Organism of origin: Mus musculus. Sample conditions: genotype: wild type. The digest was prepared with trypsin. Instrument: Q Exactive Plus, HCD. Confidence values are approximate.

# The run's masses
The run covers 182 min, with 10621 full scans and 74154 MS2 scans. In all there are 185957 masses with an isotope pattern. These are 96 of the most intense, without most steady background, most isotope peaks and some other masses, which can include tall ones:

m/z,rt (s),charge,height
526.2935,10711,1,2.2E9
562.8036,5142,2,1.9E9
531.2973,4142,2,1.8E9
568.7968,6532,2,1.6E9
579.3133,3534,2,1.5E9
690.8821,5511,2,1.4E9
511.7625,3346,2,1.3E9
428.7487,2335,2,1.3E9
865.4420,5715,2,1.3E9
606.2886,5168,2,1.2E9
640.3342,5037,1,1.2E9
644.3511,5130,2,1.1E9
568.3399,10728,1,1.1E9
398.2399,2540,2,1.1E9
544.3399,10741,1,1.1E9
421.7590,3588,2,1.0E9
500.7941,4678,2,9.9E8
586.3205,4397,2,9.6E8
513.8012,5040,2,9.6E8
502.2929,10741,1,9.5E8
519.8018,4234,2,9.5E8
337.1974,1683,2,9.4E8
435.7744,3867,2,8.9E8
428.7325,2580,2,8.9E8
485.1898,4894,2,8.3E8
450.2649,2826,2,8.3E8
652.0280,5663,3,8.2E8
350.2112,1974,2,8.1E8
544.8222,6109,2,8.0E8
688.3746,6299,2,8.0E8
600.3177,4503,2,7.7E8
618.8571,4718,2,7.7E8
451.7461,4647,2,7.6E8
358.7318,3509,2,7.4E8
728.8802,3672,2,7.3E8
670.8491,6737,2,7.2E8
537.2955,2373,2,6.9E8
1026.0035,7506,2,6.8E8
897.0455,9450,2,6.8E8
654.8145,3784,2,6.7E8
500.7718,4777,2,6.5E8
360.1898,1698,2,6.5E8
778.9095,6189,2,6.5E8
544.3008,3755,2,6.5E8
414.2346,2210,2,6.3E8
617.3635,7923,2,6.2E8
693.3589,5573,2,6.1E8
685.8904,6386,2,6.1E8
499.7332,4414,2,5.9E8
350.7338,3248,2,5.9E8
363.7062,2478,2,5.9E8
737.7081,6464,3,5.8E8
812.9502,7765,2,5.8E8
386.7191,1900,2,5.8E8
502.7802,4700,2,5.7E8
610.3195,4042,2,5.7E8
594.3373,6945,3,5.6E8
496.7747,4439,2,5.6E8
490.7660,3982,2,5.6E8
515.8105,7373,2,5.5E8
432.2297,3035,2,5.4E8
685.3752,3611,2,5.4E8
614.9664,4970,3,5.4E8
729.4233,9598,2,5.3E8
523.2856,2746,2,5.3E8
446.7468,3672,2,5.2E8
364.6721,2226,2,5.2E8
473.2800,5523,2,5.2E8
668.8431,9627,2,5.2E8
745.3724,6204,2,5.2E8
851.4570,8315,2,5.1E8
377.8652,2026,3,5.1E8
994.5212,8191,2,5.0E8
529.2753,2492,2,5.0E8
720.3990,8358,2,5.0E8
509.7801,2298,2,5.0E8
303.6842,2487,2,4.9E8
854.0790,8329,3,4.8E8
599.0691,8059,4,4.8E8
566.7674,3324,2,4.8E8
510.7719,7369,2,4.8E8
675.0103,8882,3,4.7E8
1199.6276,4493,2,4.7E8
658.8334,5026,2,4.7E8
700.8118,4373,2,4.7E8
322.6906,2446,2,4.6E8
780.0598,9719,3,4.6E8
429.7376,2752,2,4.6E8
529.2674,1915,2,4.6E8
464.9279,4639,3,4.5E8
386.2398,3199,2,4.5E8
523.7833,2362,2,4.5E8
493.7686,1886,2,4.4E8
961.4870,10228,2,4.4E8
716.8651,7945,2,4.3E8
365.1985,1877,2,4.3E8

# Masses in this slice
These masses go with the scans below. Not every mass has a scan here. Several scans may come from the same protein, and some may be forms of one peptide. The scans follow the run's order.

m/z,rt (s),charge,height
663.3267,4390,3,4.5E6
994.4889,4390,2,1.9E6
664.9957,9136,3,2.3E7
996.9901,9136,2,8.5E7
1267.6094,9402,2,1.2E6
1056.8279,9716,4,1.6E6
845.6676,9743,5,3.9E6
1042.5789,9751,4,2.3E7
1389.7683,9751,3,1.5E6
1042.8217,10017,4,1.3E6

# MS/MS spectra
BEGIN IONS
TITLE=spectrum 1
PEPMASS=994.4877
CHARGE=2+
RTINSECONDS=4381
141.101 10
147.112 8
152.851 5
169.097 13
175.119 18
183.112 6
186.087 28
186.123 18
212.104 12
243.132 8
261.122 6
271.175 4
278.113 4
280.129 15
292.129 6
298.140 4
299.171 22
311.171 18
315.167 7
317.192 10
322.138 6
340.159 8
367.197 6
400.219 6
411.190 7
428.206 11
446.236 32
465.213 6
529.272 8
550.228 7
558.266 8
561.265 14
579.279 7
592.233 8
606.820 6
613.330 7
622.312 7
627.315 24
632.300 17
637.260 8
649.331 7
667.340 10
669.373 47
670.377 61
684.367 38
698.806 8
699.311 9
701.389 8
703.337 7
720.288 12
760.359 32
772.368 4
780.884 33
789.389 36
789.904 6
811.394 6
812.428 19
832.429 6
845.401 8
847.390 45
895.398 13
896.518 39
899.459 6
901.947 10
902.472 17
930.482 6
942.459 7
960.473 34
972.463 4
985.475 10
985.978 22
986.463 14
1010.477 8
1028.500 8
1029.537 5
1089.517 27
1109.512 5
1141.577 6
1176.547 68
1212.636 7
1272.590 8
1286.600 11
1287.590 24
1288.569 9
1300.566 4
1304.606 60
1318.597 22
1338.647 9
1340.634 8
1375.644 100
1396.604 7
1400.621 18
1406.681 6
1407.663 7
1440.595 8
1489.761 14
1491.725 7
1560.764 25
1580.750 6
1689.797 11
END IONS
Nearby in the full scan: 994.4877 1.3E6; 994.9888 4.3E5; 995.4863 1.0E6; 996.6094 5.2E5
Top candidate: ANLEK(+57.02)AQSELSGAADEAAR [0.90]
Peak labels: 175.119 (y1), 186.087 (b2), 243.132 (LE internal), 271.175 (a3), 299.171 (b3), 315.167 (EK(+57.02) internal), 317.192 (y3), 411.190 (b4-NH3), 446.236 (y4), 561.265 (y5), 613.330 (b5), 632.300 (y6), 667.340 (b6-NH3), 684.367 (b6), 703.337 (y7), 760.359 (y8), 772.368 (y15-NH3^2), 780.884 (y15^2), 812.428 (b7), 845.401 (y16^2), 847.390 (y9), 899.459 (b8), 901.947 (y17^2), 942.459 (y10-H2O), 960.473 (y10), 985.475 (p-H2O^2), 985.978 (p-NH3^2), 1028.500 (b9), 1089.517 (y11), 1141.577 (b10), 1176.547 (y12), 1286.600 (y13-H2O), 1287.590 (y13-NH3), 1304.606 (y13), 1375.644 (y14), 1560.764 (y15), 1689.797 (y16)

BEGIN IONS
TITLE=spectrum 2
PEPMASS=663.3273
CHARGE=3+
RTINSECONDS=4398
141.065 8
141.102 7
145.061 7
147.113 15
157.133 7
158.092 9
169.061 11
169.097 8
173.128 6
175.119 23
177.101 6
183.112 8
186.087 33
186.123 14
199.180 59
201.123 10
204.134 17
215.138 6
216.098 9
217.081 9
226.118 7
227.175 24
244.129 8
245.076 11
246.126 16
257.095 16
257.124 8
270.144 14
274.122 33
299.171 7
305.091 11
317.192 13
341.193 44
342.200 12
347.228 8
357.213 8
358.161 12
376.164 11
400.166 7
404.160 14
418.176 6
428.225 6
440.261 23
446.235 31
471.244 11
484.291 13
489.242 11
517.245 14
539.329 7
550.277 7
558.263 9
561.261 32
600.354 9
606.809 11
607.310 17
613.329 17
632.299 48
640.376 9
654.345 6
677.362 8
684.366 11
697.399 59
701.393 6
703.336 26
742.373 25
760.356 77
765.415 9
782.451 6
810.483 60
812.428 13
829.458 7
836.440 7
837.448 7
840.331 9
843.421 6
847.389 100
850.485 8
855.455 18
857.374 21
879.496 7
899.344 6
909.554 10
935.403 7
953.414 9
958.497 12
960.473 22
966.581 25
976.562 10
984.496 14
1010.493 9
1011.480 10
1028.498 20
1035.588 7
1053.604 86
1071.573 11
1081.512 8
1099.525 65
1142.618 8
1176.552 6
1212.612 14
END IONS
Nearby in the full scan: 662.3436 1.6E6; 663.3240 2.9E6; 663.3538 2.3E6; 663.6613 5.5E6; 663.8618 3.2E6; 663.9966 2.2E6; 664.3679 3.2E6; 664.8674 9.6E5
Same neutral mass as scan 1, in a different charge state and at about the same time. The peaks in common include scan 1's y4, y5, y6, y7, y8, y9, y10 and y12.
Top candidate: ANLEK(+57.02)AQSELSGAADEAAR [0.65] or ANLE(+57.02)KAQSELSGAADEAAR [0.10]
Peak labels under the best match: 158.092 (a2), 169.061 (b2-NH3), 175.119 (y1), 186.087 (b2), 216.098 (SGA internal), 299.171 (b3), 317.192 (y3), 428.225 (y4-H2O), 446.235 (y4), 561.261 (y5), 613.329 (b5), 632.299 (y6), 684.366 (b6), 703.336 (y7), 760.356 (y8), 812.428 (b7), 847.389 (y9), 960.473 (y10), 1010.493 (b9-H2O), 1011.480 (b9-NH3), 1028.498 (b9), 1176.552 (y12)

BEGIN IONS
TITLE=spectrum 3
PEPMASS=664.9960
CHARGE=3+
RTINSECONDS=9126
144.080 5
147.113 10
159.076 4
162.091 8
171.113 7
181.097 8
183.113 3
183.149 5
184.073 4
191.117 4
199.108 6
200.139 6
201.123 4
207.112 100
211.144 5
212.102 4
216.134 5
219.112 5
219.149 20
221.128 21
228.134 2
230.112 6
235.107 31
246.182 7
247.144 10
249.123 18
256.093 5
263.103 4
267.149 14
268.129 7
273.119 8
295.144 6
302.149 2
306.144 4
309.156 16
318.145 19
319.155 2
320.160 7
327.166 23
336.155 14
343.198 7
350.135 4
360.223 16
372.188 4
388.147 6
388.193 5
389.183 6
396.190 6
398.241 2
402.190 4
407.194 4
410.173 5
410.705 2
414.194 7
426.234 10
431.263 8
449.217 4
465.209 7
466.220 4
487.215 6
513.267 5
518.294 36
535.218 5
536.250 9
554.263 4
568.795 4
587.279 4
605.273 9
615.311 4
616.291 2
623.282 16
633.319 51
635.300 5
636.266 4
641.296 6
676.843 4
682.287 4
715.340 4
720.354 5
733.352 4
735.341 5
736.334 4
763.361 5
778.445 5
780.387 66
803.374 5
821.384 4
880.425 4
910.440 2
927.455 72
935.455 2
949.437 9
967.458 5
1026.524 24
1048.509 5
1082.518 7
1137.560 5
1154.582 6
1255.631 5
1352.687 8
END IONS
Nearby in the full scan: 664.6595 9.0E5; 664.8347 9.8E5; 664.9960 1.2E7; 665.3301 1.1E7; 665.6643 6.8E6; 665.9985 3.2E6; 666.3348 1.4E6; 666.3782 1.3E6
Top candidate: SFTFASPTQVFFDSANVK [0.99]
Peak labels: 147.113 (y1), 159.076 (AS internal), 171.113 (PT-CO internal), 181.097 (PT-H2O internal), 191.117 (FA-CO internal), 199.108 (PT internal), 200.139 (QV-CO internal), 207.112 (a2), 212.102 (TQ-H2O internal), 216.134 (y4^2), 219.112 (FA internal), 219.149 (VF-CO internal), 221.128 (FT-CO internal), 228.134 (QV internal), 230.112 (TQ internal), 235.107 (b2), 246.182 (y2), 247.144 (VF internal), 249.123 (FT internal), 263.103 (FD internal), 267.149 (FF-CO internal), 273.119 (SAN internal), 295.144 (FF internal), 302.149 (TFA-H2O internal), 306.144 (FAS internal), 309.156 (PTQ-H2O internal), 318.145 (b3-H2O), 320.160 (TFA internal), 327.166 (PTQ internal), 336.155 (b3), 343.198 (y3-NH3), 350.135 (FDS internal), 360.223 (y3), 372.188 (SANV internal), 388.147 (DSAN internal), 396.190 (FTF internal), 407.194 (TFAS internal), 410.173 (FFD internal), 426.234 (PTQV internal), 431.263 (y4), 465.209 (b4-H2O), 518.294 (y5), 536.250 (b5-H2O), 554.263 (b5), 568.795 (y10-H2O^2), 615.311 (y6-H2O), 616.291 (y6-NH3), 623.282 (b6-H2O), 633.319 (y6), 641.296 (b6), 676.843 (y12^2), 720.354 (y13^2), 763.361 (y7-NH3), 780.387 (y7), 821.384 (b8-H2O), 927.455 (y8), 949.437 (b9-H2O), 967.458 (b9), 1026.524 (y9), 1048.509 (b10-H2O), 1137.560 (y10-NH3), 1154.582 (y10), 1255.631 (y11), 1352.687 (y12)

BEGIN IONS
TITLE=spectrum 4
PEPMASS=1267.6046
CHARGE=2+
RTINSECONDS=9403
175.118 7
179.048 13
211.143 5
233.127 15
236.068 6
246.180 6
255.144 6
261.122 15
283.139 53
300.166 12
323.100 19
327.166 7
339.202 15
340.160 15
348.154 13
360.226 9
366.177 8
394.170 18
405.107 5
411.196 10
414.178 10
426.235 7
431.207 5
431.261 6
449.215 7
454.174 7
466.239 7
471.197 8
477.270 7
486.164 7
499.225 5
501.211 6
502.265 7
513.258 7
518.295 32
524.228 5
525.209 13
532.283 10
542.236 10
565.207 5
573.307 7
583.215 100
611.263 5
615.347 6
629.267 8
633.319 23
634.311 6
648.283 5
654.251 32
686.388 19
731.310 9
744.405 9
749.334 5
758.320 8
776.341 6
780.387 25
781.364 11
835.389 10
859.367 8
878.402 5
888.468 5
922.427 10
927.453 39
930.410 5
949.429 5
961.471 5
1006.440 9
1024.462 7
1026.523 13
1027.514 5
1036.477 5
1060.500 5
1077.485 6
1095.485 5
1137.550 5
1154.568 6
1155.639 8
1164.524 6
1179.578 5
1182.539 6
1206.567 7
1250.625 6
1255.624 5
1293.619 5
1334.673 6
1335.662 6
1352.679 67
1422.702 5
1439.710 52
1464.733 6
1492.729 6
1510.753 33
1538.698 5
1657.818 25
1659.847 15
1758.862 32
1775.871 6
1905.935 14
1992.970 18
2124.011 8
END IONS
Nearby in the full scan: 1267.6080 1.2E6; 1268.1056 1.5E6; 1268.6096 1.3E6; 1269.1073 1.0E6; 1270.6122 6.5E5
Against scan 3, this peptide measures about 541.23 Da heavier. The peaks in common include that scan's y5, y6, y7, y8, y9, y10, y11 and y12. Shifted by that mass: scan 3's b2 to 776.341 (b8 here), b5 to 1095.485 (b11 here), b6 to 1182.539 (b12 here).
Top candidate: AGPGQMSFTFASPTQVFFDSANVK [0.99]
Peak labels: 246.180 (y2), 255.144 (a4), 283.139 (b4), 327.166 (PTQ internal), 340.160 (GPGQ internal), 360.226 (y3), 394.170 (b5-NH3), 411.196 (b5), 414.178 (PGQM internal), 426.235 (PTQV internal), 431.261 (y4), 501.211 (PGQMS internal), 518.295 (y5), 524.228 (b6-H2O), 525.209 (b6-NH3), 542.236 (b6), 611.263 (b7-H2O), 629.267 (b7), 633.319 (y6), 648.283 (PGQMSF internal), 758.320 (b8-H2O), 776.341 (b8), 780.387 (y7), 859.367 (b9-H2O), 927.453 (y8), 1006.440 (b10-H2O), 1024.462 (b10), 1026.523 (y9), 1077.485 (b11-H2O), 1095.485 (b11), 1137.550 (y10-NH3), 1154.568 (y10), 1164.524 (b12-H2O), 1182.539 (b12), 1255.624 (y11), 1334.673 (y12-H2O), 1335.662 (y12-NH3), 1352.679 (y12), 1422.702 (y13-NH3), 1439.710 (y13), 1492.729 (y14-H2O), 1510.753 (y14), 1657.818 (y15), 1758.862 (y16), 1905.935 (y17), 1992.970 (y18), 2124.011 (y19)

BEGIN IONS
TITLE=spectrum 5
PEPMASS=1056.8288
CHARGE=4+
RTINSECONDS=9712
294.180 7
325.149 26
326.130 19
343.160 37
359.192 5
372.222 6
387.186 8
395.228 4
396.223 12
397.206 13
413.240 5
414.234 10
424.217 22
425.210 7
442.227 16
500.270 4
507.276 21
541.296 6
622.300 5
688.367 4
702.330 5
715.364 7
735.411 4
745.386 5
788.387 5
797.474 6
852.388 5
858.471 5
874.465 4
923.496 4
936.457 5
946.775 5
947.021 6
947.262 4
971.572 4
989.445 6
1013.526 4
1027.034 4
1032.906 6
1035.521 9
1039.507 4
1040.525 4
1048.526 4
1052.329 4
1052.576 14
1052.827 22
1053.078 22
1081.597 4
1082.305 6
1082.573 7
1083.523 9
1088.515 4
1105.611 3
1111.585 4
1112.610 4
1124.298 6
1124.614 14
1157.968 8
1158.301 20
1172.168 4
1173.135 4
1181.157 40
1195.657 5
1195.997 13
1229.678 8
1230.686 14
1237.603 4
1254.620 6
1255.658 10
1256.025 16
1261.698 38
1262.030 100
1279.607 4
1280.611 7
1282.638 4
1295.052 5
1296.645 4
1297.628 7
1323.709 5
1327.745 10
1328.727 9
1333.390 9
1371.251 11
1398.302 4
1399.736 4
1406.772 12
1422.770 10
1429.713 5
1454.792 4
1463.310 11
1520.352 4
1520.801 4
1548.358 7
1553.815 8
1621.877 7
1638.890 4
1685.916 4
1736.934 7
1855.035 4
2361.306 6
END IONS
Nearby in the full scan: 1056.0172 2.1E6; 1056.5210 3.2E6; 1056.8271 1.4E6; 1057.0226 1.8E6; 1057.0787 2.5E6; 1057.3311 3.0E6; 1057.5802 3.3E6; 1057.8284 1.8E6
Top candidate: QVDVPTLTGAFGILASH(+57.02)VPTLQVLRPGLVVVHTEDGTTTK [0.75]
Peak labels: 325.149 (b3-H2O), 326.130 (b3-NH3), 343.160 (b3), 413.240 (PTLT internal), 414.234 (a4), 424.217 (b4-H2O), 442.227 (b4), 507.276 (y5), 541.296 (PTLTGA internal), 622.300 (y6), 735.411 (b7-H2O), 852.388 (y8), 874.465 (b17-NH3^2), 923.496 (b18-H2O^2), 989.445 (y9), 1052.329 (p-H2O^4), 1052.576 (p-NH3^4), 1052.827 (p-NH3^4+i), 1053.078 (p-NH3^4+2i), 1081.597 (y30^3), 1088.515 (y10), 1111.585 (b11-H2O), 1124.298 (y32^3), 1157.968 (y33^3), 1158.301 (y33^3+i), 1172.168 (y22-H2O^2), 1181.157 (y22^2), 1195.657 (y34^3), 1195.997 (y34^3+i), 1230.686 (y23^2), 1261.698 (y36^3), 1262.030 (y36^3+i), 1327.745 (y24^2), 1371.251 (y25^2), 1399.736 (y13), 1406.772 (y26^2), 1454.792 (y27-NH3^2), 1463.310 (y27^2), 1548.358 (y29^2), 1553.815 (y15), 1621.877 (y30^2), 1685.916 (y32^2), 2361.306 (y22)

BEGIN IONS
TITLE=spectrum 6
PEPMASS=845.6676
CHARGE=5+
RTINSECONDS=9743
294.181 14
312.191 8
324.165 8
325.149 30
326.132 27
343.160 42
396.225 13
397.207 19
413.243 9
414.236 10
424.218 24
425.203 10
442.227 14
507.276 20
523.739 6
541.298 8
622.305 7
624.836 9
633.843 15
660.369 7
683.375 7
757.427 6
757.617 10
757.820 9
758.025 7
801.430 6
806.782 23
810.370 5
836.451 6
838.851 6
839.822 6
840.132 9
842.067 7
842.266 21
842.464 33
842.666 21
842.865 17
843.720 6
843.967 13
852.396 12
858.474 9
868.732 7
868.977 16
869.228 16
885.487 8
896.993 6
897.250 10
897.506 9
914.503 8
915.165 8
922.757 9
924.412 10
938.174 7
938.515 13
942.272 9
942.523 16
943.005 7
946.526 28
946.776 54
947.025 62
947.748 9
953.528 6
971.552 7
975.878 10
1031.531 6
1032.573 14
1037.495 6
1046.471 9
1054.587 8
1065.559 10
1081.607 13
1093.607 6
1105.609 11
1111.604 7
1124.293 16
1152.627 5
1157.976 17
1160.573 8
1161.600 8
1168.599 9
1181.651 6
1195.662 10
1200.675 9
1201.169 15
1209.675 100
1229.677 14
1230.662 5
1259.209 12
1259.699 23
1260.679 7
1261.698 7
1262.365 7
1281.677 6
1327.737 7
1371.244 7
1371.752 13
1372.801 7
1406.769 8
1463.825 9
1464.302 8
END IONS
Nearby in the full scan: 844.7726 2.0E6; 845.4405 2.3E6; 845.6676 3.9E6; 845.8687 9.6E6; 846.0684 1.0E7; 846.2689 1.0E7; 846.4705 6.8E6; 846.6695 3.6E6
Top candidate: QVDVPTLTGAFGILASHVPTLQVLRPGLVVVH(+57.02)TEDGTTTK [0.40]
Peak labels: 294.181 (PTL-H2O internal), 312.191 (PTL internal), 324.165 (SHV internal), 325.149 (b3-H2O), 326.132 (b3-NH3), 343.160 (b3), 414.236 (a4), 424.218 (b4-H2O), 425.203 (b4-NH3), 442.227 (b4), 507.276 (y5), 523.739 (y9^2), 541.298 (PTLTGA internal), 622.305 (y6), 660.369 (y18^3), 806.782 (y22^3), 836.451 (b8-H2O), 839.822 (y23^3), 842.067 (p-H2O^5), 842.266 (p-NH3^5), 842.464 (p-NH3^5+i), 842.666 (p-NH3^5+2i), 842.865 (p-NH3^5+3i), 852.396 (y8), 885.487 (y24^3), 914.503 (y25^3), 938.174 (y26^3), 938.515 (y26^3+i), 975.878 (y27^3), 1032.573 (y29^3), 1046.471 (y9), 1081.607 (y30^3), 1124.293 (y32^3), 1152.627 (y21-NH3^2), 1157.976 (y33^3), 1168.599 (b12-H2O), 1195.662 (y34^3), 1200.675 (y22-H2O^2), 1201.169 (y22-NH3^2), 1209.675 (y22^2), 1229.677 (b24^2), 1259.209 (y23^2), 1261.698 (y36^3), 1281.677 (b13-H2O), 1327.737 (y24^2), 1371.244 (y25^2), 1371.752 (y25^2+i), 1406.769 (y26^2)

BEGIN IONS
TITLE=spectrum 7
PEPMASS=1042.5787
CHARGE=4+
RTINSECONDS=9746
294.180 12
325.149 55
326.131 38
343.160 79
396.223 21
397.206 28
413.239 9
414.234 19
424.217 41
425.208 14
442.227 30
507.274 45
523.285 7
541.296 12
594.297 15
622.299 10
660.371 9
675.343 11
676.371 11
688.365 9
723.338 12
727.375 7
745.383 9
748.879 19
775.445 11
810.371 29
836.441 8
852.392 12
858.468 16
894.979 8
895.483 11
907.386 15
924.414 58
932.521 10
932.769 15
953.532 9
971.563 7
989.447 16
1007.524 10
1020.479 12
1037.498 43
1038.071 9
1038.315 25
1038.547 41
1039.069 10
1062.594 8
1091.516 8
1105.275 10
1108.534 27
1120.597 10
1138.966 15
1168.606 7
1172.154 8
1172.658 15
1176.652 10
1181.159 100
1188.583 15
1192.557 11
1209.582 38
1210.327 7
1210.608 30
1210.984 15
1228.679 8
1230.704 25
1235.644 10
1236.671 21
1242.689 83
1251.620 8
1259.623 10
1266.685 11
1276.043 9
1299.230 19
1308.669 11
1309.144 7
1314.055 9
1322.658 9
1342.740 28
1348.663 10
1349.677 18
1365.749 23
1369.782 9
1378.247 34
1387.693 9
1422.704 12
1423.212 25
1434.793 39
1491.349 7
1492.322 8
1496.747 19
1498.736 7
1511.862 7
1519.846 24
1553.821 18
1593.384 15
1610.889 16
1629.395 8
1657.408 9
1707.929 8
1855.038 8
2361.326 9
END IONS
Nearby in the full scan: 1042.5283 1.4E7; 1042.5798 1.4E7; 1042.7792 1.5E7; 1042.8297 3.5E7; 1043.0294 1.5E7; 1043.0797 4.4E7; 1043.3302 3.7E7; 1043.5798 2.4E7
Top candidate: QVDVPTLTGAFGILASHVPTLQVLRPGLVVVHTEDGTTTK [0.99]
Peak labels: 325.149 (b3-H2O), 326.131 (b3-NH3), 343.160 (b3), 413.239 (PTLT internal), 414.234 (a4), 424.217 (b4-H2O), 425.208 (b4-NH3), 442.227 (b4), 507.274 (y5), 541.296 (PTLTGA internal), 594.297 (y11^2), 622.299 (y6), 836.441 (b8-H2O), 852.392 (y8), 894.979 (b18-H2O^2), 895.483 (y25^3), 989.447 (y9), 1038.071 (p-H2O^4), 1038.315 (p-NH3^4), 1062.594 (y30^3), 1105.275 (y32^3), 1138.966 (y33^3), 1168.606 (b12-H2O), 1172.154 (y22-H2O^2), 1172.658 (y22-NH3^2), 1176.652 (y34^3), 1181.159 (y22^2), 1210.327 (y35^3), 1230.704 (y23^2), 1242.689 (y36^3), 1299.230 (y24^2), 1314.055 (y38^3), 1342.740 (y25^2), 1378.247 (y26^2), 1434.793 (y27^2), 1491.349 (y28^2), 1519.846 (y29^2), 1553.821 (y15), 1593.384 (y30^2), 1657.408 (y32^2), 1707.929 (b17), 1855.038 (y36-NH3^2), 2361.326 (y22)

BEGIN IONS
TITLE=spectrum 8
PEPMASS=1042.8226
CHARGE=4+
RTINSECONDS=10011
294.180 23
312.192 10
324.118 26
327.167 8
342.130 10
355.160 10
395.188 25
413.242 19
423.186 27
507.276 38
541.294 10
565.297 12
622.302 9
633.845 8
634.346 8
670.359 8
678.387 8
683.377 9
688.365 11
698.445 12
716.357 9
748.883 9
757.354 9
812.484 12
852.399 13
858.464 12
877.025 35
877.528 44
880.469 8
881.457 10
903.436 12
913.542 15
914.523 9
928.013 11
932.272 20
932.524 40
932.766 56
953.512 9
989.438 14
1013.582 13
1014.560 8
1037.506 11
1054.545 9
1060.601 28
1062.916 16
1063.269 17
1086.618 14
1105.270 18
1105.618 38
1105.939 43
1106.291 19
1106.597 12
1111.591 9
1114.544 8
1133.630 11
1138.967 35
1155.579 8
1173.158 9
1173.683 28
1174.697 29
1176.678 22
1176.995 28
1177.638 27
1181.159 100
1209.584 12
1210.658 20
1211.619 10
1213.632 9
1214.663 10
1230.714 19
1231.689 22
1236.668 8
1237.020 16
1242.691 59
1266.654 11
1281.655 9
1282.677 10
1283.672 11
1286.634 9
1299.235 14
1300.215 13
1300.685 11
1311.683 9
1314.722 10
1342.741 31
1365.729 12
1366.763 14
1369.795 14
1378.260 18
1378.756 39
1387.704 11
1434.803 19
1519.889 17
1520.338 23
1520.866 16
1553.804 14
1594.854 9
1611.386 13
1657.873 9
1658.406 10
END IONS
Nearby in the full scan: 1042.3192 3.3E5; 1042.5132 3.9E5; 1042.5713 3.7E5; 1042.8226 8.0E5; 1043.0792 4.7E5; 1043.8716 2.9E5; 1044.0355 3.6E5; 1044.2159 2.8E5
Against scan 7, this peptide measures about 0.98 Da heavier. The peaks in common include that scan's y24^2, y25^2, y26^2, y27^2, y32^3, y33^3, y34^3 and y36^3.
Top candidate: Q(+0.98)VDVPTLTGAFGILASHVPTLQVLRPGLVVVHTEDGTTTK [0.55] or QVDVPTLTGAFGILASHVPTLQVLRPGLVVVHTEDGTTTK via the M+1 peak [0.25]
Peak labels under the best match: 294.180 (PTL-H2O internal), 312.192 (PTL internal), 413.242 (PTLT internal), 507.276 (y5), 541.294 (PTLTGA internal), 622.302 (y6), 852.399 (y8), 989.438 (y9), 1013.582 (y29^3), 1060.601 (b31^3), 1105.270 (y32^3), 1106.291 (b32^3), 1138.967 (y33^3), 1176.678 (y34^3), 1181.159 (y22^2), 1230.714 (y23^2), 1242.691 (y36^3), 1282.677 (b13-H2O), 1283.672 (b13-NH3), 1286.634 (y12), 1299.235 (y24^2), 1300.685 (b13), 1342.741 (y25^2), 1378.260 (y26^2), 1378.756 (y26^2+i), 1434.803 (y27^2), 1553.804 (y15)

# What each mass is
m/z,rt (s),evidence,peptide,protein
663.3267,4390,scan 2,ANLEK(+57.02)AQSELSGAADEAAR (uncertain),"Atp5f1d, if the peptide is right"
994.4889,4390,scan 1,ANLEK(+57.02)AQSELSGAADEAAR,Atp5f1d
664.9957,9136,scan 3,SFTFASPTQVFFDSANVK,Atp5f1d
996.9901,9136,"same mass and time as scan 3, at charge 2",SFTFASPTQVFFDSANVK,Atp5f1d
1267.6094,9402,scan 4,AGPGQMSFTFASPTQVFFDSANVK,Atp5f1d
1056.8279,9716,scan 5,QVDVPTLTGAFGILASH(+57.02)VPTLQVLRPGLVVVHTEDGTTTK (uncertain),"Atp5f1d, if the peptide is right"
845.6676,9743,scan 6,QVDVPTLTGAFGILASHVPTLQVLRPGLVVVH(+57.02)TEDGTTTK (only a guess),"Atp5f1d, if the peptide is right"
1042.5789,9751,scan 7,QVDVPTLTGAFGILASHVPTLQVLRPGLVVVHTEDGTTTK,Atp5f1d
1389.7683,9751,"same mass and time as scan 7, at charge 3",QVDVPTLTGAFGILASHVPTLQVLRPGLVVVHTEDGTTTK,Atp5f1d
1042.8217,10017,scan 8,Q(+0.98)VDVPTLTGAFGILASHVPTLQVLRPGLVVVHTEDGTTTK (uncertain),"Atp5f1d, if the peptide is right"

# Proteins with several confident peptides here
- Scans 1, 3, 4 and 7: 4 peptides of ATP synthase F(1) complex subunit delta, mitochondrial (Atp5f1d, Q9D3D9). These scans cover residues 33-96 and 132-150 of its 168 residues. Scans 2, 5, 6 and 8 may belong here too.